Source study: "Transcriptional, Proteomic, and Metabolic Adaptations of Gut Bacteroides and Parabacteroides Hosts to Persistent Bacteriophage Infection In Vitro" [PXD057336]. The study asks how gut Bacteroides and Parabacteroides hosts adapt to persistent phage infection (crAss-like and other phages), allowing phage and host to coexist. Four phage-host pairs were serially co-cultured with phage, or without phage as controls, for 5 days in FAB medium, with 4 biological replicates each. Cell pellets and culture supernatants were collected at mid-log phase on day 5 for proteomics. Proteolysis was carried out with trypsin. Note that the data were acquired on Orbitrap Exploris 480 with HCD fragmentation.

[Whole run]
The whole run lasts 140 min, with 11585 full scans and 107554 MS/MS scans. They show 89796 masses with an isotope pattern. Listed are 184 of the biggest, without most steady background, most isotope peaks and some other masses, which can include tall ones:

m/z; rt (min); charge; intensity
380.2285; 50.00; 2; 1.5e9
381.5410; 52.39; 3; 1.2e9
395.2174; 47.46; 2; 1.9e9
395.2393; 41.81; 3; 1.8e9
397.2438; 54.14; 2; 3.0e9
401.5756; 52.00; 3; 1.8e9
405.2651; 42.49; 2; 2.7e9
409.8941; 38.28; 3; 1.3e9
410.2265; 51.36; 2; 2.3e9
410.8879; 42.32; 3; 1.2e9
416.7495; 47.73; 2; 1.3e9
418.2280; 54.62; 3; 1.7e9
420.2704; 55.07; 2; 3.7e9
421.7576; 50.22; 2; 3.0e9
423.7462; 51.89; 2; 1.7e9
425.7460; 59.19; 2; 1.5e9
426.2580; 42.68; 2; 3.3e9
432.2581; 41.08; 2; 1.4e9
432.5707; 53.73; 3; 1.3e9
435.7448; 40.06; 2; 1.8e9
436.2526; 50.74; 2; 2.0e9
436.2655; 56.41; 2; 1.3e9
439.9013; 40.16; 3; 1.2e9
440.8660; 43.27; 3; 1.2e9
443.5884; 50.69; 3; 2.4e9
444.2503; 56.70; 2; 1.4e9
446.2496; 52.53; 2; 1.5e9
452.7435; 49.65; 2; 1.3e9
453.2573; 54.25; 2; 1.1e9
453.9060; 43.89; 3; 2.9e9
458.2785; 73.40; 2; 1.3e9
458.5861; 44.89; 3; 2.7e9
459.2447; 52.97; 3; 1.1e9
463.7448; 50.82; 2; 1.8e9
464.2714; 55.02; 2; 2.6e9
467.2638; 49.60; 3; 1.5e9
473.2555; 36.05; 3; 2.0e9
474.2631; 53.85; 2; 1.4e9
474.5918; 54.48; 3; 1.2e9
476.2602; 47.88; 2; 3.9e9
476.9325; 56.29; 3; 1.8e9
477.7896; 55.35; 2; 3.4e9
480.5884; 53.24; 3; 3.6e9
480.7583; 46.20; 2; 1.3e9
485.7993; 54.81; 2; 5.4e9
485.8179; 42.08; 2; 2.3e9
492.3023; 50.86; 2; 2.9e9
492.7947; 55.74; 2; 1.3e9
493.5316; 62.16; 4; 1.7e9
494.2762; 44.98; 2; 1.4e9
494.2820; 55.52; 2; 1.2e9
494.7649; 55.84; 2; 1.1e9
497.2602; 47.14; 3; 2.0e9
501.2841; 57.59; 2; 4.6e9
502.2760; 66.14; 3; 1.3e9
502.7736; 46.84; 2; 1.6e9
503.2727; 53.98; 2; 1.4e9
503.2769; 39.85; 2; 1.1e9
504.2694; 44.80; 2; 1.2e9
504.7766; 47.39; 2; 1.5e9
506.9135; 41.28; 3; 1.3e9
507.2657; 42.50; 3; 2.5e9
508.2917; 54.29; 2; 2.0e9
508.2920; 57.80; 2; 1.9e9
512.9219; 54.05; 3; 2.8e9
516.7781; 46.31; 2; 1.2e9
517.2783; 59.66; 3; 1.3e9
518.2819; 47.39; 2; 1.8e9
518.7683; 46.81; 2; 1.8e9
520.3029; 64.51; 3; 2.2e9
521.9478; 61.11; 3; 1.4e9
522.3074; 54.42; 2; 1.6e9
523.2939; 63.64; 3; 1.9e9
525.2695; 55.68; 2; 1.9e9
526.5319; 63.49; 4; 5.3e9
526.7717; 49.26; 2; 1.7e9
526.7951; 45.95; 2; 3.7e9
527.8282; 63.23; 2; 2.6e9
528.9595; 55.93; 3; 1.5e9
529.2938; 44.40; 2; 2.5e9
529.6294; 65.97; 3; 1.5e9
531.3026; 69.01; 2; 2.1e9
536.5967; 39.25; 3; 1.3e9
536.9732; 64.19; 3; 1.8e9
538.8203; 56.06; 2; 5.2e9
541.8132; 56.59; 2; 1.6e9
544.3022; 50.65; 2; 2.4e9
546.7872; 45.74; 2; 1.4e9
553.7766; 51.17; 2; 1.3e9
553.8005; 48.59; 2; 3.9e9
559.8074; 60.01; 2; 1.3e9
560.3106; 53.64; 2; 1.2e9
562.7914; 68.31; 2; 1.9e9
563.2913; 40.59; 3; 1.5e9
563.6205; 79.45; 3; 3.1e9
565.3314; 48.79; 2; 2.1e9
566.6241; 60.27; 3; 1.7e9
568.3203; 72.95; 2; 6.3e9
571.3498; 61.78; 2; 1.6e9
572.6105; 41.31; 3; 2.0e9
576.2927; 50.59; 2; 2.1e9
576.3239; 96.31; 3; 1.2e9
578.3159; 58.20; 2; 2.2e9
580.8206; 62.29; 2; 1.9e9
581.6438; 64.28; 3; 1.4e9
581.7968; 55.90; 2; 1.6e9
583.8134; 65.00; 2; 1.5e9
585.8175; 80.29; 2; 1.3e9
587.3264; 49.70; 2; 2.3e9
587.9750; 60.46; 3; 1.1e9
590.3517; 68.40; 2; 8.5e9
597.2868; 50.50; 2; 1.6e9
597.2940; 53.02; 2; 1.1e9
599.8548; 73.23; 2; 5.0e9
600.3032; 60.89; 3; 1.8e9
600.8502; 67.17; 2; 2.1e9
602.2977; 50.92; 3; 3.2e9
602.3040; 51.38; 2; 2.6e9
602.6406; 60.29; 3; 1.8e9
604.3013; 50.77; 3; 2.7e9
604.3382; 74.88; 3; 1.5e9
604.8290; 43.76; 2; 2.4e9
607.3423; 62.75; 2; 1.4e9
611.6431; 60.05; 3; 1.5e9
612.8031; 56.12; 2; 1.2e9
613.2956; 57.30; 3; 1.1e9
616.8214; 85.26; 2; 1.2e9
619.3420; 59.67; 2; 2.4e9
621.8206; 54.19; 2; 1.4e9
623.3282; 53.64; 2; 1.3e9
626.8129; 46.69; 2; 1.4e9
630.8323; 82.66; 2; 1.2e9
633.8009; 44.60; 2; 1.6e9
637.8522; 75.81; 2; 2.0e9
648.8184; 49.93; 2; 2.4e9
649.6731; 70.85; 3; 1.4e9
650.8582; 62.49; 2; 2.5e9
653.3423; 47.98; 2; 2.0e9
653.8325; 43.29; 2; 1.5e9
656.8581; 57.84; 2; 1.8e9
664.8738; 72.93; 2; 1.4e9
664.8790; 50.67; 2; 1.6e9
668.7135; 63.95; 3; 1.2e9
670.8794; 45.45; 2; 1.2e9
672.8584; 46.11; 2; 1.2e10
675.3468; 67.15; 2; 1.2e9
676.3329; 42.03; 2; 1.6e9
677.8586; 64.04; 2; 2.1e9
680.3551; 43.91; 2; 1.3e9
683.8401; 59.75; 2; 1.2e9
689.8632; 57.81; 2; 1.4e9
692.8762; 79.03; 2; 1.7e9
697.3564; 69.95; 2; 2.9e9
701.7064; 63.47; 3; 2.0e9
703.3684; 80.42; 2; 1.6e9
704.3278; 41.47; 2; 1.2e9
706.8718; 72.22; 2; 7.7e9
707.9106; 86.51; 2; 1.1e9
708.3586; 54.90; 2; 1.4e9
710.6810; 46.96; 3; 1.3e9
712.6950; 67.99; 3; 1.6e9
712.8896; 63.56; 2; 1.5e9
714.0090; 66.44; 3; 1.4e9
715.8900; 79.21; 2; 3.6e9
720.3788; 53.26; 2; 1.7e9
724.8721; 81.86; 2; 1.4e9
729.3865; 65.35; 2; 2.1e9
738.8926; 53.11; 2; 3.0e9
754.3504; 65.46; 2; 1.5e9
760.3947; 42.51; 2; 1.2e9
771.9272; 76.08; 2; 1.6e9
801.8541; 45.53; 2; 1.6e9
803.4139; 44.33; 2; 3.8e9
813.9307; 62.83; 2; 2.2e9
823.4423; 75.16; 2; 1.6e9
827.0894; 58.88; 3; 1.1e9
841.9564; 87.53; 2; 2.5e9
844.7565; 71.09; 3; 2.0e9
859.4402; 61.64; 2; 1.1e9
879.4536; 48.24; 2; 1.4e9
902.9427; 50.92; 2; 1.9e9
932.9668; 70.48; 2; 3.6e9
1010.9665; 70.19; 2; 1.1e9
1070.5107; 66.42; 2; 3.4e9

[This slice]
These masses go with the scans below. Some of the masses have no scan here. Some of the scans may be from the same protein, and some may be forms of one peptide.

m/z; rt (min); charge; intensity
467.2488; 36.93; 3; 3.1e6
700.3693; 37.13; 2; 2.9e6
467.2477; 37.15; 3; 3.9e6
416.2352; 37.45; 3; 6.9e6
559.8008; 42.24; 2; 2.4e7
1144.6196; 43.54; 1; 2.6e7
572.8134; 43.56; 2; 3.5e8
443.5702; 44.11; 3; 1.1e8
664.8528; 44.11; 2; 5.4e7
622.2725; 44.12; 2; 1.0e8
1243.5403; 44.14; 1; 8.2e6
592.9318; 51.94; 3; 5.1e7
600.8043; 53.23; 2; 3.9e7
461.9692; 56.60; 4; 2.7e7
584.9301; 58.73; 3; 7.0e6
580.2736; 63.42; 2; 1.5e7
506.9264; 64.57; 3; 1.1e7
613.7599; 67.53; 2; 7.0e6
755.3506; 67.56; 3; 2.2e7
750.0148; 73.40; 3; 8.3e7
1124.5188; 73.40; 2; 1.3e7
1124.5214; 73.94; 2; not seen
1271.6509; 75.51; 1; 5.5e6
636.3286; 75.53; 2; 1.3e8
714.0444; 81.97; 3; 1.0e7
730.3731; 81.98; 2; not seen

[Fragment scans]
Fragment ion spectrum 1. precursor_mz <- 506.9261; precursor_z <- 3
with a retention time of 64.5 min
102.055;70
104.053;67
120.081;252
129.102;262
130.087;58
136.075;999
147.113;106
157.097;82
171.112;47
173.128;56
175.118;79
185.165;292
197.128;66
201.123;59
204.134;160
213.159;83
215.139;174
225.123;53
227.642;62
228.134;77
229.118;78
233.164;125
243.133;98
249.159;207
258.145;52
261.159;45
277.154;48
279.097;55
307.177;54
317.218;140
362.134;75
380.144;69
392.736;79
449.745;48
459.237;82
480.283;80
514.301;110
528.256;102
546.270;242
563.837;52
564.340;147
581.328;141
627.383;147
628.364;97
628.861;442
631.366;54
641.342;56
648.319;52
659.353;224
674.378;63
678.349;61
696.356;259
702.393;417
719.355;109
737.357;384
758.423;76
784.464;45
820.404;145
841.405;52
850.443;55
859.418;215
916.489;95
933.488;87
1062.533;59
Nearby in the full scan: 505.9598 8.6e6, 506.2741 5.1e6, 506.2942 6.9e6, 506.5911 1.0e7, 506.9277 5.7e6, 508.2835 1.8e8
Ions assigned:
y1: 147.113
y2: 204.134
y3: 317.218
y4: 480.283
y5: 581.328
y6: 696.356
y7: 859.418
b4: 459.237
b5: 546.270
b6: 659.353
y1-H2O: 129.102
y1-NH3: 130.087
y6-H2O: 678.349
y7-H2O: 841.405
b5-H2O: 528.256
b6-H2O: 641.342
int YDT-H2O: 362.134
int YDT: 380.144
Imm-Y: 136.075
Potential peptides:
1. KGLC[Carbamidomethyl]SIYDTYLGK isolated at M+1 (prob. 0.99)

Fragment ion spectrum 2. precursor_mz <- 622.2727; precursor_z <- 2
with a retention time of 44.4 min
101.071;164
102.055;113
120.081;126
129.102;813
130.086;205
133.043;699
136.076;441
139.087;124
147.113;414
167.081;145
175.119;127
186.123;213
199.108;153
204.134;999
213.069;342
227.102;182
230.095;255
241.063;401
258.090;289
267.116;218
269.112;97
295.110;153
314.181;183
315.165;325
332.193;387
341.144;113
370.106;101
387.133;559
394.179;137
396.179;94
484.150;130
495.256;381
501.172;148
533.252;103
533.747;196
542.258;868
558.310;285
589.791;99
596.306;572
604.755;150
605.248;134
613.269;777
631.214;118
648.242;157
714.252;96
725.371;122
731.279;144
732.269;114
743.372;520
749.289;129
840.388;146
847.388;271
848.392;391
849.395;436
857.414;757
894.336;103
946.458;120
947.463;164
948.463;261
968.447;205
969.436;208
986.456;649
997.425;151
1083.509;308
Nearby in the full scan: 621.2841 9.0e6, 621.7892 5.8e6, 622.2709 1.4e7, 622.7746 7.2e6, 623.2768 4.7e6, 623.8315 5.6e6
Ions assigned:
y1: 147.113
y2: 204.134
y3: 332.193
y4: 495.256
y5: 596.306
y6: 743.372
y7: 857.414
y8: 986.456
y9: 1083.509
y9^2+: 542.258
b2: 258.090
b3: 387.133
b4: 501.172
b5: 648.242
b6: 749.289
y1-H2O: 129.102
y1-NH3: 130.086
y2-H2O: 186.123
y3-H2O: 314.181
y3-NH3: 315.165
y7-NH3: 840.388
y8-H2O: 968.447
y8-NH3: 969.436
y9-H2O^2+: 533.252
y9-NH3^2+: 533.747
b4-NH3: 484.150
b5-NH3: 631.214
b6-H2O: 731.279
b6-NH3: 732.269
b7-H2O: 894.336
a1: 133.043
a2: 230.095
p-H2O^2+: 613.269
int PE-CO: 199.108
int PE: 227.102
int PEN: 341.144
Imm-Q: 101.071
Imm-E: 102.055
Imm-F: 120.081
Imm-Y: 136.076
Potential peptides:
1. C[Carbamidomethyl]PENFTYQGK (prob. 0.99)

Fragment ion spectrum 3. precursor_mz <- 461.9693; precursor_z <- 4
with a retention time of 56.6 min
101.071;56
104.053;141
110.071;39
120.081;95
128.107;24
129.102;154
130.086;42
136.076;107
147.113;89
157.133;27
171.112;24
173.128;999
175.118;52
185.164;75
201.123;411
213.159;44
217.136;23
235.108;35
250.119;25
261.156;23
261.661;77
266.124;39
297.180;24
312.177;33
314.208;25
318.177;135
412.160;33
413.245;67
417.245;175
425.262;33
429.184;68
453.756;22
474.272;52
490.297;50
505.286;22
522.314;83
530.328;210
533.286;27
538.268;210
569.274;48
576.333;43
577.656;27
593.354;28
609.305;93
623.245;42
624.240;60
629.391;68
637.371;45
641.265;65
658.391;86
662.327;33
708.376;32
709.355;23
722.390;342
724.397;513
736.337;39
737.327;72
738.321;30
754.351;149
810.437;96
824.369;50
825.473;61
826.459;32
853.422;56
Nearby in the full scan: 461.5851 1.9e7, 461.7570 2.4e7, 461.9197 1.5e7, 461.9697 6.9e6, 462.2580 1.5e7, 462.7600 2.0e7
Ions assigned: no assignments
Potential peptides: unidentified
Some peaks fit a peptide that may have been co-isolated: QHYPDIVIVGNK (3+, m/z 461.59): y1 147.113, y2 261.156, b2 266.124, y3 318.177, y4 417.245, y5 530.328, b5 641.265, b6 754.351, b7 853.422

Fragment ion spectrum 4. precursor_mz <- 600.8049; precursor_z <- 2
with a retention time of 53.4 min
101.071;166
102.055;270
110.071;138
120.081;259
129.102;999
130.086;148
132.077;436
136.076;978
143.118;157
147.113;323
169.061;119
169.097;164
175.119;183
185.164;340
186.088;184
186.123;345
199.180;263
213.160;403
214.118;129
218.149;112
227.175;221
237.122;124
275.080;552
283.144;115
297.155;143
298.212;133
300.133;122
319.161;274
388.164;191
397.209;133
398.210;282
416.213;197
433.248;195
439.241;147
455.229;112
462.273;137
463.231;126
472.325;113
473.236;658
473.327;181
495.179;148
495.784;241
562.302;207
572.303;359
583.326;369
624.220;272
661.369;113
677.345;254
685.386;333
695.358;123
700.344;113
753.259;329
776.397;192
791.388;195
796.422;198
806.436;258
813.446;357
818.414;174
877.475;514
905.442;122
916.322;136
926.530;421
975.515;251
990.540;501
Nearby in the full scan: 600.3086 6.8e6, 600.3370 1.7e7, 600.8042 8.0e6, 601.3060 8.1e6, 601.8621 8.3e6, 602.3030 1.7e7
Ions assigned:
y1: 147.113
y3: 319.161
y4: 416.213
y5: 473.236
y5^2+: 237.122
y6: 572.303
y7: 685.386
y8: 813.446
y9: 926.530
b2: 275.080
b3: 388.164
y1-H2O: 129.102
y1-NH3: 130.086
y5-H2O: 455.229
y8-NH3: 796.422
Imm-Q: 101.071
Potential peptides:
1. NC[Carbamidomethyl]LQIVGPGDK (prob. 0.99)
Looks chimeric with: ILAINPGSTSTK (2+, m/z 601.34): b2 227.175, b3 298.212, y7 677.345, y8 791.388, y10 975.515

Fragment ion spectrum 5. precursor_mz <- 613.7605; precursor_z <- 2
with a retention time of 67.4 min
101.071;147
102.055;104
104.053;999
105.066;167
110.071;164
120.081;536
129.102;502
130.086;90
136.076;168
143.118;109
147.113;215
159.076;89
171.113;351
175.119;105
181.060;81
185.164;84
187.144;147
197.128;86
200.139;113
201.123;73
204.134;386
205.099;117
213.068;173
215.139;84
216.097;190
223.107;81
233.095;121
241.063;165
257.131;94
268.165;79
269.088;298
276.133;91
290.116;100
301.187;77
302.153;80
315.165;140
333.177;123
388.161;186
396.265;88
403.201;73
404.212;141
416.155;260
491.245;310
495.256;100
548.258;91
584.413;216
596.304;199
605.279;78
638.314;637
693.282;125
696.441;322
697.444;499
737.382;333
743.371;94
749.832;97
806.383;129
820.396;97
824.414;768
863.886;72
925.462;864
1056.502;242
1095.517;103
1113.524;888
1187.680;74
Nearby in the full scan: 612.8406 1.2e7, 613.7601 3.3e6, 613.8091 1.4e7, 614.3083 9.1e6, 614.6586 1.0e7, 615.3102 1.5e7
Relative to scan 2, this peptide measures about 17.02 Da lighter. Recurring here: that scan's y1, y2, y4, y5 and y6. Shifted by that mass: scan 2's b2 to 241.063.
Ions assigned:
y1: 147.113
y2: 204.134
y4: 495.256
y5: 596.304
y6: 743.371
b2: 241.063
y1-H2O: 129.102
y1-NH3: 130.086
y3-NH3: 315.165
a2: 213.068
Imm-Q: 101.071
Imm-E: 102.055
Imm-F: 120.081
Imm-Y: 136.076
Potential peptides:
1. C[Pyro-carbamidomethyl]PENFTYQGK (prob. 0.75)
2. something unlisted (prob. 0.25)

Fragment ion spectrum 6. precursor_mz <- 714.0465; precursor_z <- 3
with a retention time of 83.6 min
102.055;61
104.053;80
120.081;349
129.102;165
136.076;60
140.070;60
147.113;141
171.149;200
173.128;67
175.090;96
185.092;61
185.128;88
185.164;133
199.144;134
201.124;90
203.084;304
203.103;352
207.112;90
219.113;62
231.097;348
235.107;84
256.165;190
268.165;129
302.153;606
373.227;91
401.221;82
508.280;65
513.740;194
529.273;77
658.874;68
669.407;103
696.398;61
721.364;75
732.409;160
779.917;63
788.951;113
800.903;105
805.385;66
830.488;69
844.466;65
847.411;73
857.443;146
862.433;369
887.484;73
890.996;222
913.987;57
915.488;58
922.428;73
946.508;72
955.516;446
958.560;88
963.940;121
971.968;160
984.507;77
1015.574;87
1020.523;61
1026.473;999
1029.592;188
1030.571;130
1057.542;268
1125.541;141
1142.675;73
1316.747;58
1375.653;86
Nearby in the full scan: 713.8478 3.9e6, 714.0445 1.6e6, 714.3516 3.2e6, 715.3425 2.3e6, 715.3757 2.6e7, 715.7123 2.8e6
Ions assigned:
y1: 147.113
y8: 887.484
y9: 1015.574
y12: 1316.747
y12^2+: 658.874
y13^2+: 732.409
y14^2+: 788.951
y16^2+: 890.996
y17^2+: 955.516
b2: 231.097
b9: 1026.473
b10: 1125.541
y1-H2O: 129.102
y17-H2O^2+: 946.508
a2: 203.103
Imm-E: 102.055
Imm-F: 120.081
Potential peptides:
1. TEEGFIFTTVKENPITSVK (prob. 0.99)

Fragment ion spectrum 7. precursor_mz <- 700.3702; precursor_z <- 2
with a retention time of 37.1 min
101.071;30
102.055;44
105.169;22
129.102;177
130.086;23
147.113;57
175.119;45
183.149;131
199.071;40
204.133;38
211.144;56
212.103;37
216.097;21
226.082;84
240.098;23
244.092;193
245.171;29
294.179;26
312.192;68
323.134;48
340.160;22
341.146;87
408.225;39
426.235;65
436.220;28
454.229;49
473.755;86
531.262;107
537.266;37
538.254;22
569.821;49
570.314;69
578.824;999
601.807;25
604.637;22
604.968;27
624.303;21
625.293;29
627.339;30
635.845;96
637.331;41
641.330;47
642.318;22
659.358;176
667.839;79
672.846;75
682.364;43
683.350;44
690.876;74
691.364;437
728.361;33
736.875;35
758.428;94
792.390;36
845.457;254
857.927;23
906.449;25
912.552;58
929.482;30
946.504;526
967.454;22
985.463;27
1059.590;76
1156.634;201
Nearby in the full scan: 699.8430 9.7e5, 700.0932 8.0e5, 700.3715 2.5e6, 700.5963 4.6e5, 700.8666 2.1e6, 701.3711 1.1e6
Ions assigned:
y1: 175.119
y4: 531.262
y5: 659.358
y6: 758.428
y7: 845.457
y8: 946.504
y8^2+: 473.755
y9: 1059.590
y10: 1156.634
y10^2+: 578.824
y11^2+: 635.845
b2: 244.092
b3: 341.146
b4: 454.229
y8-NH3: 929.482
y10-H2O^2+: 569.821
y10-NH3^2+: 570.314
y11-NH3^2+: 627.339
b2-H2O: 226.082
b3-H2O: 323.134
b4-H2O: 436.220
b5-H2O: 537.266
b5-NH3: 538.254
b6-H2O: 624.303
b8-H2O^2+: 426.235
a1: 102.055
a2: 216.097
p-H2O^2+: 691.364
int PI-CO: 183.149
int PI: 211.144
int NP: 212.103
int PIT-H2O: 294.179
int PIT: 312.192
Imm-Q: 101.071
Potential peptides:
1. ENPITSVKNQNR (prob. 0.99)

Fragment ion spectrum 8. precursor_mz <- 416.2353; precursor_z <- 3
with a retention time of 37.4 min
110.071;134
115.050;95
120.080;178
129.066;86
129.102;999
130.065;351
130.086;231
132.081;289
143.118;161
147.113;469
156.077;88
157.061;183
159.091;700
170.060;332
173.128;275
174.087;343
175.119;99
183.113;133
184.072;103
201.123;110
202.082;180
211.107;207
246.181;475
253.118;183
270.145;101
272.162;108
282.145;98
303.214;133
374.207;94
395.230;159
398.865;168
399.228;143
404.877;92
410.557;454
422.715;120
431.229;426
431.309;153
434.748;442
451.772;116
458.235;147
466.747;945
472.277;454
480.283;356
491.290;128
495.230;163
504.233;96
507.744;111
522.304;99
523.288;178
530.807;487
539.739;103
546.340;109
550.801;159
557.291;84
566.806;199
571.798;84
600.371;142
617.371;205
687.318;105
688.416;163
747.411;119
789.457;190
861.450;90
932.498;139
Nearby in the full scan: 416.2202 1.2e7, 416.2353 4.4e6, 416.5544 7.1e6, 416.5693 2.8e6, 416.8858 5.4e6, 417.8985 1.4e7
Ions assigned:
y1: 147.113
y2: 303.214
y3: 431.309
y4: 546.340
y5: 617.371
y6: 688.416
y7: 789.457
y7^2+: 395.230
y8^2+: 451.772
y9^2+: 480.283
y10^2+: 530.807
b4: 458.235
b10^2+: 550.801
y1-H2O: 129.102
y1-NH3: 130.086
y10-NH3^2+: 522.304
p-NH3^3+: 410.557
int TGL: 272.162
Imm-W: 159.091
Potential peptides:
1. WTGLTAADKRK (prob. 0.99)
Looks chimeric with: NSLANM[Oxidation]KPEVK (3+, m/z 416.22): b2 202.082, y2 246.181, y4 472.277, y5 600.371, y6 747.411, y7 861.450

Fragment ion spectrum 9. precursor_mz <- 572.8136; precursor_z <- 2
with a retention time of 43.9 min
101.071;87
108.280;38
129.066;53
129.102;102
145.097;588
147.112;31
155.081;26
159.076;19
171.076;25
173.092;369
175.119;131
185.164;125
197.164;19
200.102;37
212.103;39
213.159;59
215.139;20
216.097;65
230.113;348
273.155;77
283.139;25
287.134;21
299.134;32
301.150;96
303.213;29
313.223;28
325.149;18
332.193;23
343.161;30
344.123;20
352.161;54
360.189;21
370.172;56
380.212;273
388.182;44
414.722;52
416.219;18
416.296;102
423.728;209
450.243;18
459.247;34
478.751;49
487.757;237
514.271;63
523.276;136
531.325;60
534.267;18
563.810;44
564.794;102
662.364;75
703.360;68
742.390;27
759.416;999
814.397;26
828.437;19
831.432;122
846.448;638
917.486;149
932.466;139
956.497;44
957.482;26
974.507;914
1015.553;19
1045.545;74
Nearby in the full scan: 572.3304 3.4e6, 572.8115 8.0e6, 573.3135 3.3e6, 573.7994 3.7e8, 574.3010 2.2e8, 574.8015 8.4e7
Ions assigned:
y1: 147.112
y3: 332.193
y6: 703.360
y8: 932.466
y9: 1045.545
y9^2+: 523.276
b2: 213.159
y1-H2O: 129.102
y7-NH3: 814.397
y9-H2O^2+: 514.271
a2: 185.164
p-H2O^2+: 563.810
Imm-Q: 101.071
Potential peptides:
1. VLTQEEINAK (prob. 0.90)

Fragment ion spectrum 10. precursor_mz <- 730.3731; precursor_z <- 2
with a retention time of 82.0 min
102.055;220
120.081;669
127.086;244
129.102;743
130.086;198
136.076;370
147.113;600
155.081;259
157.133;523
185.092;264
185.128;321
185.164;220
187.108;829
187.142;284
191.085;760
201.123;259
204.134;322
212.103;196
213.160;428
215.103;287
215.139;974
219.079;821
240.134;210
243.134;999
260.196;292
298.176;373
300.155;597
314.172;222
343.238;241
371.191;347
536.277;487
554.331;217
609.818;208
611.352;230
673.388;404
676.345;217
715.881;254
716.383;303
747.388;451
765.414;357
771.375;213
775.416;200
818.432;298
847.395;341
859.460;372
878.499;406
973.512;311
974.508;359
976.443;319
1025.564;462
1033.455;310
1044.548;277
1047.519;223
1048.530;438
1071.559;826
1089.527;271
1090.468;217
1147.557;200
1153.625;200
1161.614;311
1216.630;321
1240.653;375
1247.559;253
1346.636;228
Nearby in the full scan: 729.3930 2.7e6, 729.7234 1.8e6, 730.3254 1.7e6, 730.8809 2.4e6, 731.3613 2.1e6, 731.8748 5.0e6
Ions assigned:
y1: 147.113
y2: 204.134
y7: 673.388
y8: 859.460
y9: 973.512
y10: 1044.548
y12: 1216.630
b2: 243.134
b3: 314.172
y1-H2O: 129.102
y1-NH3: 130.086
y2-NH3: 187.108
a2: 215.139
int ALD: 300.155
Imm-E: 102.055
y9 iso1: 974.508
Potential peptides:
1. LEATANWGALDLGK isolated at M+1 (prob. 0.80)
2. something unlisted (prob. 0.20)
Looks chimeric with: M[Oxidation]ASQFLNDLYLK (2+, m/z 729.87): b2 219.079, y2 260.196, y6 765.414, y7 878.499, y8 1025.564, y9 1153.625, y10 1240.653

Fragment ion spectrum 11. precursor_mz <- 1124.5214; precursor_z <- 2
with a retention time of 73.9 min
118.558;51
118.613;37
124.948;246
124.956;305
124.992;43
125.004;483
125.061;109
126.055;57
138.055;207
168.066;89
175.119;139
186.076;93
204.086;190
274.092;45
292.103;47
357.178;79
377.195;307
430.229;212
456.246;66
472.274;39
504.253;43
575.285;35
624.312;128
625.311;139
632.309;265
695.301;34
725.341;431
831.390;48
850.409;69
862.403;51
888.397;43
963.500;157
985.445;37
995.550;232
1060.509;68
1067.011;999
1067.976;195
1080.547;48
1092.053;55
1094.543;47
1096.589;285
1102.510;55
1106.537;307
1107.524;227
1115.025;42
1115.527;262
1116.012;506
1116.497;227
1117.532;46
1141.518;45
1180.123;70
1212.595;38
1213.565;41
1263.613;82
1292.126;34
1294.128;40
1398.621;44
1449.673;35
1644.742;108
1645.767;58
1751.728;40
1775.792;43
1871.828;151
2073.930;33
Ions assigned:
y1: 175.119
y3: 377.195
y8: 850.409
y11: 1107.524
y12: 1263.613
y12^2+: 632.309
y14: 1449.673
y14^2+: 725.341
y16^2+: 831.390
y21^2+: 1067.011
b4: 357.178
b5: 456.246
b10: 985.445
b11: 1141.518
b14: 1398.621
b19: 1871.828
b21: 2073.930
y16-NH3: 1644.742
y17-NH3: 1775.792
y17-NH3^2+: 888.397
p-H2O^2+: 1115.527
p-NH3^2+: 1116.012
Potential peptides:
1. DGIAVMPDADRGAELTGSDMAR (prob. 0.90)

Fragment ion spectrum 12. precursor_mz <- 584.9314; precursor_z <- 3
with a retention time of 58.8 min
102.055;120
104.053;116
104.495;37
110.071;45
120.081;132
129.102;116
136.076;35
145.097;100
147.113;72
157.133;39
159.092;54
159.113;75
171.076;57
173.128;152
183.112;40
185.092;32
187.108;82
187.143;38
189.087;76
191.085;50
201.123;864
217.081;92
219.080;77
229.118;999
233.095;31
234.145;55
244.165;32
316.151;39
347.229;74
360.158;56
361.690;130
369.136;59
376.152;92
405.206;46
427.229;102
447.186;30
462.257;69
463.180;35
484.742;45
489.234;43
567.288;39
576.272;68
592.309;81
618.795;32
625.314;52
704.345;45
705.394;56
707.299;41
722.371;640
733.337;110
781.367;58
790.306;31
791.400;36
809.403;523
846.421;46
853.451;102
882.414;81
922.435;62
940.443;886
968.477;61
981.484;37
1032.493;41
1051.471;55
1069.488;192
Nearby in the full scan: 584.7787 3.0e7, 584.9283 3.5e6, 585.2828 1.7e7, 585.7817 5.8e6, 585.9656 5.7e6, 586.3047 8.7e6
Ions assigned:
y6: 733.337
y7: 846.421
y8: 1032.493
y10^2+: 618.795
b2: 217.081
a2: 189.087
Imm-E: 102.055
Imm-H: 110.071
Imm-F: 120.081
Imm-Y: 136.076
Imm-W: 159.092
Potential peptides:
1. TDEGNGFWIGHSYNR (prob. 0.90)
Looks chimeric with: VEMSPYDLSK (2+, m/z 584.78): y1 147.113, b2 229.118, y2 234.145, y3 347.229, b3 360.158, y4 462.257, y5 625.314, y6 722.371, y7 809.403, y8 940.443, y9 1069.488

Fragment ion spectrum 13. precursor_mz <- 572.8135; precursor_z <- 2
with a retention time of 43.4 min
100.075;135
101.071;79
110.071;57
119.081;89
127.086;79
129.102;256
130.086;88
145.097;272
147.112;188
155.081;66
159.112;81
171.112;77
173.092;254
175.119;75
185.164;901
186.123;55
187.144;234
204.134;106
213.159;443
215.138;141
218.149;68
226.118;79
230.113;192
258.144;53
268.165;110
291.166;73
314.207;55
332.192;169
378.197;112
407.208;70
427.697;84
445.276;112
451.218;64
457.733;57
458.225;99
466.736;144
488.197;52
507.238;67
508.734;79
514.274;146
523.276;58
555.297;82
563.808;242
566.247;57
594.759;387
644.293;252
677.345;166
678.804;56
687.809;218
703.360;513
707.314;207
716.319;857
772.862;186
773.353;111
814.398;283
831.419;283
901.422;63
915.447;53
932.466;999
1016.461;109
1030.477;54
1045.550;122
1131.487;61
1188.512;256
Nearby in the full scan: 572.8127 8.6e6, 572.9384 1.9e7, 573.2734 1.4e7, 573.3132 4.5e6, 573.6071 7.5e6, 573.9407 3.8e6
The same precursor as scan 9 and at about the same time. The peaks in common include scan 9's b2, y1, y3, y6, y8, y9 and y9^2+.
Ions assigned:
y1: 147.112
y2: 218.149
y3: 332.192
y4: 445.276
y6: 703.360
y7: 831.419
y8: 932.466
y8^2+: 466.736
y9: 1045.550
y9^2+: 523.276
b2: 213.159
b3: 314.207
y1-H2O: 129.102
y1-NH3: 130.086
y7-NH3: 814.398
y7-H2O^2+: 407.208
y8-NH3: 915.447
y8-H2O^2+: 457.733
y8-NH3^2+: 458.225
y9-H2O^2+: 514.274
a2: 185.164
p-H2O^2+: 563.808
int LT-CO: 187.144
int LT: 215.138
int TQ: 230.113
int TQEE: 488.197
Imm-Q: 101.071
Potential peptides:
1. VLTQEEINAK (prob. 0.99)

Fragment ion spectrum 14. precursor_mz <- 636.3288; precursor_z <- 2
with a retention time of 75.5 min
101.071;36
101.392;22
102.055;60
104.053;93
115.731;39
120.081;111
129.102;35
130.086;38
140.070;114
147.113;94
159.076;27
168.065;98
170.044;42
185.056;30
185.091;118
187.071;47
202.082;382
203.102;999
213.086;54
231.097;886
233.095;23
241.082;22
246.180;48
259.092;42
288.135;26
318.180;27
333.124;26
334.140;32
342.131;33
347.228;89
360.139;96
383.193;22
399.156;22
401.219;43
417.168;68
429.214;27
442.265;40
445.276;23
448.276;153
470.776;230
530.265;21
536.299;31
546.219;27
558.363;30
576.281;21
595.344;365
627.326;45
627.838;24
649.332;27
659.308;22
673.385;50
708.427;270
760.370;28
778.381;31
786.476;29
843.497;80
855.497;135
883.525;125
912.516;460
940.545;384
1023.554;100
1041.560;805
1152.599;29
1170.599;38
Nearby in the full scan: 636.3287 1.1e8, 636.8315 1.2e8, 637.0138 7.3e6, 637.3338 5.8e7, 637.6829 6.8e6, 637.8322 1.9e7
Compared with scan 6, the neutral mass is about 868.47 Da lighter. Shared peaks include scan 6's b2 and y1. Moved by the same mass: that scan's y12 to 448.276 (y4 here).
Ions assigned:
y1: 147.113
y2: 246.180
y3: 347.228
y4: 448.276
y5: 595.344
y6: 708.427
y7: 855.497
y8: 912.516
y9: 1041.560
y10: 1170.599
b2: 231.097
b3: 360.139
y1-H2O: 129.102
y1-NH3: 130.086
y9-H2O: 1023.554
y10-H2O: 1152.599
b2-H2O: 213.086
b3-H2O: 342.131
b5-H2O: 546.219
b6-H2O: 659.308
a2: 203.102
p-H2O^2+: 627.326
int EG-CO: 159.076
int EG: 187.071
int EE-H2O: 241.082
int EE: 259.092
int GFI: 318.180
int EGF: 334.140
Imm-E: 102.055
Imm-F: 120.081
Potential peptides:
1. TEEGFIFTTVK (prob. 0.99)
Looks chimeric with: SNMPGIDIANLK (2+, m/z 636.83): b2 202.082, b3 333.124, y4 445.276, y5 558.363, y6 673.385, y8 843.497, y9 940.545

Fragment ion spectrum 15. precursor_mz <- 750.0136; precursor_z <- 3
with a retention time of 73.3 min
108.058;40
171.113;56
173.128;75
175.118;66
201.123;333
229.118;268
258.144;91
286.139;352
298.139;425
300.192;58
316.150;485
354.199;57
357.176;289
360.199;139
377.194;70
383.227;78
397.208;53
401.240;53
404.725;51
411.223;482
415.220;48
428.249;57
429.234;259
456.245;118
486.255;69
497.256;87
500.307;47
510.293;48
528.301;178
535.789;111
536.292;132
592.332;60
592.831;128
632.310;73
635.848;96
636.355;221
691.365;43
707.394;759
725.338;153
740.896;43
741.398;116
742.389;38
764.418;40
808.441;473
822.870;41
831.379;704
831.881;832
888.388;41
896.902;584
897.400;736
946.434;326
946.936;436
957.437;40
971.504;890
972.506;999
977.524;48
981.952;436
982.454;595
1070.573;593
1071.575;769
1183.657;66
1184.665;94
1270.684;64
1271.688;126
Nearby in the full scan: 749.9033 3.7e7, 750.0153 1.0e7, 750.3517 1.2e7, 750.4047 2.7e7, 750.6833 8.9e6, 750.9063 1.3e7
Same neutral mass as scan 11, at another charge. The peaks in common include scan 11's b4, b5, y1, y3, y12^2+, y14^2+ and y16^2+.
Ions assigned:
y1: 175.118
y3: 377.194
y12^2+: 632.310
y14^2+: 725.338
y16^2+: 831.379
y17^2+: 896.902
y18^2+: 946.434
y19^2+: 981.952
b3: 286.139
b4: 357.176
b5: 456.245
y16-NH3^2+: 822.870
y17-NH3^2+: 888.388
a3: 258.144
a5: 428.249
int AELT: 415.220
y16^2+ iso1: 831.881
y17^2+ iso1: 897.400
y18^2+ iso1: 946.936
y19^2+ iso1: 982.454
Potential peptides:
1. DGIAVMPDADRGAELTGSDMAR (prob. 0.90)
Looks chimeric with: DLSIVYTPLHGAGR (2+, m/z 749.90): b2 229.118, b3 316.150, y4 360.199, b4 429.234, y5 497.256, b5 528.301, b6 691.365, y7 707.394, y8 808.441, y9 971.504, y10 1070.573, y11 1183.657, y12 1270.684

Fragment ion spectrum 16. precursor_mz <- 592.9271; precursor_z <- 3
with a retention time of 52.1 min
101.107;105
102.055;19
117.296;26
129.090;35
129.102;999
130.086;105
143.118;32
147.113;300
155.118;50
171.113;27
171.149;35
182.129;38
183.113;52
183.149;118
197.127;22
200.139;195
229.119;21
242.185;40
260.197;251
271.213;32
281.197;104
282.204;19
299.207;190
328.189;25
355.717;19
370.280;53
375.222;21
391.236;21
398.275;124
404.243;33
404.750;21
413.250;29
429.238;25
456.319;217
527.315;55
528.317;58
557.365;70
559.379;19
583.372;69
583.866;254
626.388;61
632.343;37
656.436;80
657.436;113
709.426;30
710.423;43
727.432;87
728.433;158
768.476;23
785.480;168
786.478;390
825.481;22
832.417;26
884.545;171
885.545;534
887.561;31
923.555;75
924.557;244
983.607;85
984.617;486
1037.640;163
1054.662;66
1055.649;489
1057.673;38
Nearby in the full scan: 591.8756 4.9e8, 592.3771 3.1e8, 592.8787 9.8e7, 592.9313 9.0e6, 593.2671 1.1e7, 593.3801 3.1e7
Ions assigned: no assignments
Potential peptides: none found
Some peaks fit a peptide that may have been co-isolated: KAVVEVTPVLK (2+, m/z 591.88): y1 147.113, b2 200.139, y2 260.197, b3 299.207, b4 398.275, y4 456.319, b5 527.315, y5 557.365, b6 626.388, y6 656.436, b7 727.432, y7 785.480, y8 884.545, b9 923.555, y9 983.607

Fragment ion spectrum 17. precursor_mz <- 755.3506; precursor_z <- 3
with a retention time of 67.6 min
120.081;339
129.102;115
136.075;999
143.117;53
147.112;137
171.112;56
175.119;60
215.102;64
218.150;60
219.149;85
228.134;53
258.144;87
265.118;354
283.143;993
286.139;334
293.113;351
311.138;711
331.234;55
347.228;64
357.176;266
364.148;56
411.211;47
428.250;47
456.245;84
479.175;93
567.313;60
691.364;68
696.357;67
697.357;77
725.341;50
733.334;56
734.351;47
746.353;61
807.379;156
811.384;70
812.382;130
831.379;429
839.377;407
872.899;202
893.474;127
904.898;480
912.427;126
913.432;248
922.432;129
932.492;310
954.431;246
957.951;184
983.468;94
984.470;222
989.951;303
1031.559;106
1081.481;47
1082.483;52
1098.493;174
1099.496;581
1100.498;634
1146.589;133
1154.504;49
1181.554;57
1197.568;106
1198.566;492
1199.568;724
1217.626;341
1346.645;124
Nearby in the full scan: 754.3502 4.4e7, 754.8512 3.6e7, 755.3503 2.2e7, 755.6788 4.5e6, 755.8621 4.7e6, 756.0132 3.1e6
Ions assigned:
y1: 175.119
y14^2+: 733.334
y16^2+: 839.377
y17^2+: 904.898
y18^2+: 954.431
y19^2+: 989.951
b3: 286.139
b4: 357.176
b5: 456.245
y16-CH4SO^2+: 807.379
y17-CH4SO^2+: 872.899
y18-CH4SO^2+: 922.432
y19-CH4SO^2+: 957.951
a3: 258.144
a5: 428.250
Potential peptides:
1. DGIAVMPDADRGAELTGSDM[Oxidation]AR (prob. 0.45)
2. DGIAVM[Oxidation]PDADRGAELTGSDMAR (prob. 0.45)
Localization is not certain.
Looks chimeric with: YFVDATDEGYTVK (2+, m/z 754.35): y1 147.112, b2 311.138, y3 347.228, y5 567.313, y6 696.357, y7 811.384, y8 912.427, y9 983.468, y10 1098.493, y11 1197.568

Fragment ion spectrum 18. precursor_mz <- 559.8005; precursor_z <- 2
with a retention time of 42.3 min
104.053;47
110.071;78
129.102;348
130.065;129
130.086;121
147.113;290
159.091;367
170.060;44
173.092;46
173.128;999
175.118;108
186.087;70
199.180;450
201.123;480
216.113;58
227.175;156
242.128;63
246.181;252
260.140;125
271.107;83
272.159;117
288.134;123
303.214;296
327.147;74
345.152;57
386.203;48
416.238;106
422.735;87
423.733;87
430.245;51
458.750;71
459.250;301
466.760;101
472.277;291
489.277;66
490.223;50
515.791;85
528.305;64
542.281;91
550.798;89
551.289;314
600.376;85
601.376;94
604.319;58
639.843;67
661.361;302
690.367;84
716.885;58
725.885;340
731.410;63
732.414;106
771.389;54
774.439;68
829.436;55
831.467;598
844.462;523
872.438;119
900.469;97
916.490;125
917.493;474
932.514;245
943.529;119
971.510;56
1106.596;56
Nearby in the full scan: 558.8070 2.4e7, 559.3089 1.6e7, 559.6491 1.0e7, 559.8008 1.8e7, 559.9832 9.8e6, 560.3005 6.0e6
Compared with scan 8, this peptide measures about 128.10 Da lighter. Shifted by that mass, divided by the ion's charge: that scan's y2 to 175.118 (y1 here), y3 to 303.214 (y2 here), y5 to 489.277 (y4 here), y7 to 661.361 (y6 here), y9^2+ to 416.238 (y8^2+ here).
Ions assigned:
y1: 175.118
y2: 303.214
y4: 489.277
y6: 661.361
y7: 774.439
y8: 831.467
y8^2+: 416.238
y9: 932.514
y9^2+: 466.760
b2: 288.134
b3: 345.152
b3-H2O: 327.147
a2: 260.140
p-H2O^2+: 550.798
p-NH3^2+: 551.289
int TGL: 272.159
int AADK: 386.203
Imm-W: 159.091
Potential peptides:
1. WTGLTAADKR (prob. 0.99)

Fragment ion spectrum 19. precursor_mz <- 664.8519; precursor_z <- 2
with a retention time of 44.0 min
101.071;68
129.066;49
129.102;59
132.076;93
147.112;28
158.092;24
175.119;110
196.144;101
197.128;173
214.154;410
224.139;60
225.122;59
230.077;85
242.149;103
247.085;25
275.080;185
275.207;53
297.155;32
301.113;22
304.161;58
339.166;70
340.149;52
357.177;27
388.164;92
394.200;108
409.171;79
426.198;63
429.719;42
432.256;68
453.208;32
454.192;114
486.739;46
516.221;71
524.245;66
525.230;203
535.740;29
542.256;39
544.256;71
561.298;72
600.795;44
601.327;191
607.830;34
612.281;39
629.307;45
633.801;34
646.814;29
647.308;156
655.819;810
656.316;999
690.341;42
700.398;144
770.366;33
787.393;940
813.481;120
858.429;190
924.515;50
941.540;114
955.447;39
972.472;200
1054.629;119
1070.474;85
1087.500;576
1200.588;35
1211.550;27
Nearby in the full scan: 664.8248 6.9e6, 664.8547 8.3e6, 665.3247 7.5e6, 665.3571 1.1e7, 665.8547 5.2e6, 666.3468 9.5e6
Relative to scan 4, this peptide measures about 128.09 Da heavier. Shared peaks include that scan's b2, b3 and y1. Shifted by that mass: scan 4's y5 to 601.327 (y6 here), y6 to 700.398 (y7 here), y7 to 813.481 (y8 here), y8 to 941.540 (y9 here), y9 to 1054.629 (y10 here).
Ions assigned:
y1: 147.112
y2: 275.207
y6: 601.327
y7: 700.398
y8: 813.481
y9: 941.540
y10: 1054.629
y11^2+: 607.830
b2: 275.080
b3: 388.164
b4: 516.221
b5: 629.307
y1-H2O: 129.102
y9-NH3: 924.515
b5-NH3: 612.281
a2: 247.085
Imm-Q: 101.071
Potential peptides:
1. NC[Carbamidomethyl]LQIVGPGDKK (prob. 0.99)

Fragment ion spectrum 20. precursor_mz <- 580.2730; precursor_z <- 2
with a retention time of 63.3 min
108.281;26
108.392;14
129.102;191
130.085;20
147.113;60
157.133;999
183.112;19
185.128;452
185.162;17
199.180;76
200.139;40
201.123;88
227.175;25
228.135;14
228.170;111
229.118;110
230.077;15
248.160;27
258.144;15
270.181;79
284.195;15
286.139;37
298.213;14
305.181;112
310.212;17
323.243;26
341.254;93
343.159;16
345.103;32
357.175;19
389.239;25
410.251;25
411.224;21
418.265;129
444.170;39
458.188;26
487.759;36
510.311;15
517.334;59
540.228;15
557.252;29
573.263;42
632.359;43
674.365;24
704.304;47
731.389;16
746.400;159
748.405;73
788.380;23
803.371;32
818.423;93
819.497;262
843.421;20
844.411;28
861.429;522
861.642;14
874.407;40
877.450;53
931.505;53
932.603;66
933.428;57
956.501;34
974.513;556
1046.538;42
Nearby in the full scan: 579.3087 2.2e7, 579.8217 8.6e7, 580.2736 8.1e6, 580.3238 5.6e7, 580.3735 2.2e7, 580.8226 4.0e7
Ions assigned:
y5: 573.263
y6: 704.304
y7: 803.371
y8: 874.407
b3: 286.139
b4: 357.175
a3: 258.144
Potential peptides:
1. DGIAVMPDADR (prob. 0.90)
Looks chimeric with: IDISNEVLEK (2+, m/z 580.31): y1 147.113, b2 229.118, y3 389.239, y6 731.389, y7 818.423, y8 931.505, y9 1046.538

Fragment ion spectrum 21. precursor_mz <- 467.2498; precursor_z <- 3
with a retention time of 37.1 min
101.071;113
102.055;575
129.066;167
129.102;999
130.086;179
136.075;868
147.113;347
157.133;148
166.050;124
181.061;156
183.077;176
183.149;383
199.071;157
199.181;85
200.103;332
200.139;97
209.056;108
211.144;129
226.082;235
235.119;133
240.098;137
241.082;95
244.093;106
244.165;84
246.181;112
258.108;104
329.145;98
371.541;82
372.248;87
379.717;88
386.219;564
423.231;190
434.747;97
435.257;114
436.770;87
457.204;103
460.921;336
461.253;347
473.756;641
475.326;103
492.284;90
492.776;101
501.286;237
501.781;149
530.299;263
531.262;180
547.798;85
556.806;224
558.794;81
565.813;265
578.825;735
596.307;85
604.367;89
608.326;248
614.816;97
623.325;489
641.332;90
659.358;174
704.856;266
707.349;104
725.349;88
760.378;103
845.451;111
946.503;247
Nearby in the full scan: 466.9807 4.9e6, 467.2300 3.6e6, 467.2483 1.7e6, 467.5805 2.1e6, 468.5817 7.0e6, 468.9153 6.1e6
Same neutral mass as scan 7, at another charge and at about the same time. Shared peaks include that scan's b2, y4, y5, y7, y8, y8^2+ and y10^2+.
Ions assigned:
y4: 531.262
y5: 659.358
y6^2+: 379.717
y7: 845.451
y7^2+: 423.231
y8: 946.503
y8^2+: 473.756
y9^2+: 530.299
y10^2+: 578.825
y10^3+: 386.219
b2: 244.093
b2-H2O: 226.082
a1: 102.055
Imm-Q: 101.071
Potential peptides:
1. ENPITSVKNQNR (prob. 0.99)

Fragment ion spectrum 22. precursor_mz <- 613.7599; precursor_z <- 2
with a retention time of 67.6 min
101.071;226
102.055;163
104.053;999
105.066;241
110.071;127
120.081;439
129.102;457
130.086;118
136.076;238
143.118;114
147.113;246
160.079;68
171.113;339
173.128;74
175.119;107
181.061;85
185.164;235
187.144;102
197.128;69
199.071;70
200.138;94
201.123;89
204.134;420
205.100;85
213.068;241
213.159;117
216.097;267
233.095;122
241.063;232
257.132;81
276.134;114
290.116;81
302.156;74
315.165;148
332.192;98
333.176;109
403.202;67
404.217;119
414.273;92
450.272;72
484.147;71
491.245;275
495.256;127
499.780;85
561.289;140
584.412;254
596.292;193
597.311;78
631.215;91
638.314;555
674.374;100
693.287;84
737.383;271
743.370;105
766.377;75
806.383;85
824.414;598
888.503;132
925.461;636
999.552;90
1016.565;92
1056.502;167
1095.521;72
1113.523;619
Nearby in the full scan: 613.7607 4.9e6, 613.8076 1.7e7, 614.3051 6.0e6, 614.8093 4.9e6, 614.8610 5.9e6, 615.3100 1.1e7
Relative to scan 2, the neutral mass is about 17.03 Da lighter. The peaks in common include that scan's y1, y2, y3, y4 and y6. Moved by the same mass: that scan's b2 to 241.063, b4 to 484.147, b5 to 631.215.
Ions assigned:
y1: 147.113
y2: 204.134
y3: 332.192
y4: 495.256
y6: 743.370
b2: 241.063
b4: 484.147
b5: 631.215
y1-H2O: 129.102
y1-NH3: 130.086
y3-NH3: 315.165
a2: 213.068
Imm-Q: 101.071
Imm-E: 102.055
Imm-F: 120.081
Imm-Y: 136.076
Potential peptides:
1. C[Pyro-carbamidomethyl]PENFTYQGK (prob. 0.75)
2. something unlisted (prob. 0.25)

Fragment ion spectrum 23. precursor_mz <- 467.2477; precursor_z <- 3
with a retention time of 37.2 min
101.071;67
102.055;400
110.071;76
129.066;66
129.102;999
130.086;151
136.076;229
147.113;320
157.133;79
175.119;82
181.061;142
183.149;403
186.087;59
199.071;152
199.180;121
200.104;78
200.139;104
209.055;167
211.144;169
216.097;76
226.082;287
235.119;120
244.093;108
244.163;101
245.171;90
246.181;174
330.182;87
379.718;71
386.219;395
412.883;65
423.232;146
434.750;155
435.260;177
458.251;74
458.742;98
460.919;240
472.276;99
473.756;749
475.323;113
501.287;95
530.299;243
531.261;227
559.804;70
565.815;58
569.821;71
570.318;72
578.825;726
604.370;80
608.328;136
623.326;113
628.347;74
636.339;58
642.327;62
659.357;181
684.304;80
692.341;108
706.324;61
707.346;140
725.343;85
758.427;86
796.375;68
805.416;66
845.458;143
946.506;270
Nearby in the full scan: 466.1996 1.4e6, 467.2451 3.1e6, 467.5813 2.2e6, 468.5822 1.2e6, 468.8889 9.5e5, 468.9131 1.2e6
The same neutral mass as scan 7, at another charge and at about the same time. The peaks in common include that scan's y1, y4, y5, y6, y7, y8, y8^2+ and y10^2+.
Ions assigned:
y1: 175.119
y4: 531.261
y5: 659.357
y5^2+: 330.182
y6: 758.427
y6^2+: 379.718
y7: 845.458
y7^2+: 423.232
y8: 946.506
y8^2+: 473.756
y9^2+: 530.299
y10^2+: 578.825
y10^3+: 386.219
b2: 244.093
y5-NH3: 642.327
y10-H2O^2+: 569.821
y10-NH3^2+: 570.318
b2-H2O: 226.082
a1: 102.055
a2: 216.097
Imm-Q: 101.071
Potential peptides:
1. ENPITSVKNQNR (prob. 0.99)

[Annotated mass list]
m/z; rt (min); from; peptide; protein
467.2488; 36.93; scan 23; ENPITSVKNQNR; Aminopeptidase (A0A3E4KQ90)
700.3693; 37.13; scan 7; ENPITSVKNQNR; Aminopeptidase (A0A3E4KQ90)
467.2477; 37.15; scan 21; ENPITSVKNQNR; Aminopeptidase (A0A3E4KQ90)
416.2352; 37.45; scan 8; WTGLTAADKRK; Aminopeptidase (A0A3E4KQ90)
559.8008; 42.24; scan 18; WTGLTAADKR; Aminopeptidase (A0A3E4KQ90)
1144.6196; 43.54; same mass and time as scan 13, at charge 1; VLTQEEINAK; DUF1735 domain-containing protein (A0A415N8P6)
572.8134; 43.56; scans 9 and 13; VLTQEEINAK; DUF1735 domain-containing protein (A0A415N8P6)
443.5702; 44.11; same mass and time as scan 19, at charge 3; NC[Carbamidomethyl]LQIVGPGDKK; DUF1735 domain-containing protein (A0A415N8P6)
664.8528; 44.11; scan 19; NC[Carbamidomethyl]LQIVGPGDKK; DUF1735 domain-containing protein (A0A415N8P6)
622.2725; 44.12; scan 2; C[Carbamidomethyl]PENFTYQGK; Aminopeptidase (A0A3E4KQ90)
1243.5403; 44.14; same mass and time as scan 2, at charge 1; C[Carbamidomethyl]PENFTYQGK; Aminopeptidase (A0A3E4KQ90)
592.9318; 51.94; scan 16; no label; -
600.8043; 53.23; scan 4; NC[Carbamidomethyl]LQIVGPGDK; DUF1735 domain-containing protein (A0A415N8P6)
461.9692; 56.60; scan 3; no label; -
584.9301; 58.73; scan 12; TDEGNGFWIGHSYNR; DUF1735 domain-containing protein (A0A415N8P6)
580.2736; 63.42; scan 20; DGIAVMPDADR; Aminopeptidase (A0A3E4KQ90)
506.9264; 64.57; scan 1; KGLC[Carbamidomethyl]SIYDTYLGK isolated at M+1; Aminopeptidase (A0A3E4KQ90)
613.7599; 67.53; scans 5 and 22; C[Pyro-carbamidomethyl]PENFTYQGK (uncertain); Aminopeptidase (A0A3E4KQ90), if the peptide is right
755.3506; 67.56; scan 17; DGIAVMPDADRGAELTGSDM[Oxidation]AR (site uncertain); Aminopeptidase (A0A3E4KQ90)
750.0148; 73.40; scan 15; DGIAVMPDADRGAELTGSDMAR; Aminopeptidase (A0A3E4KQ90)
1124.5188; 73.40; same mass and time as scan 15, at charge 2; DGIAVMPDADRGAELTGSDMAR; Aminopeptidase (A0A3E4KQ90)
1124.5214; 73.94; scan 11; DGIAVMPDADRGAELTGSDMAR; Aminopeptidase (A0A3E4KQ90)
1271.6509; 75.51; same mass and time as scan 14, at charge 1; TEEGFIFTTVK; Aminopeptidase (A0A3E4KQ90)
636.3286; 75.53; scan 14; TEEGFIFTTVK; Aminopeptidase (A0A3E4KQ90)
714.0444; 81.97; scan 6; TEEGFIFTTVKENPITSVK; Aminopeptidase (A0A3E4KQ90)
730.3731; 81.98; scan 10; LEATANWGALDLGK isolated at M+1 (uncertain); DUF1735 domain-containing protein (A0A415N8P6), if the peptide is right

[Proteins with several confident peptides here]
- Scans 1, 2, 6, 7, 8, 11, 14, 15, 17, 18, 20, 21 and 23: 9 peptides of Aminopeptidase (DWX27_14170, A0A3E4KQ90, Bacteroides intestinalis). These scans cover residues 25-47, 164-186 and 268-300 of its 395 residues. Scans 5 and 22 may belong here too.
- Scans 4, 9, 12, 13 and 19: 4 peptides of DUF1735 domain-containing protein (DWZ95_12130, A0A415N8P6, Bacteroides intestinalis). These scans cover residues 227-238, 291-305 and 322-331 of its 384 residues. Scan 10 may belong here too.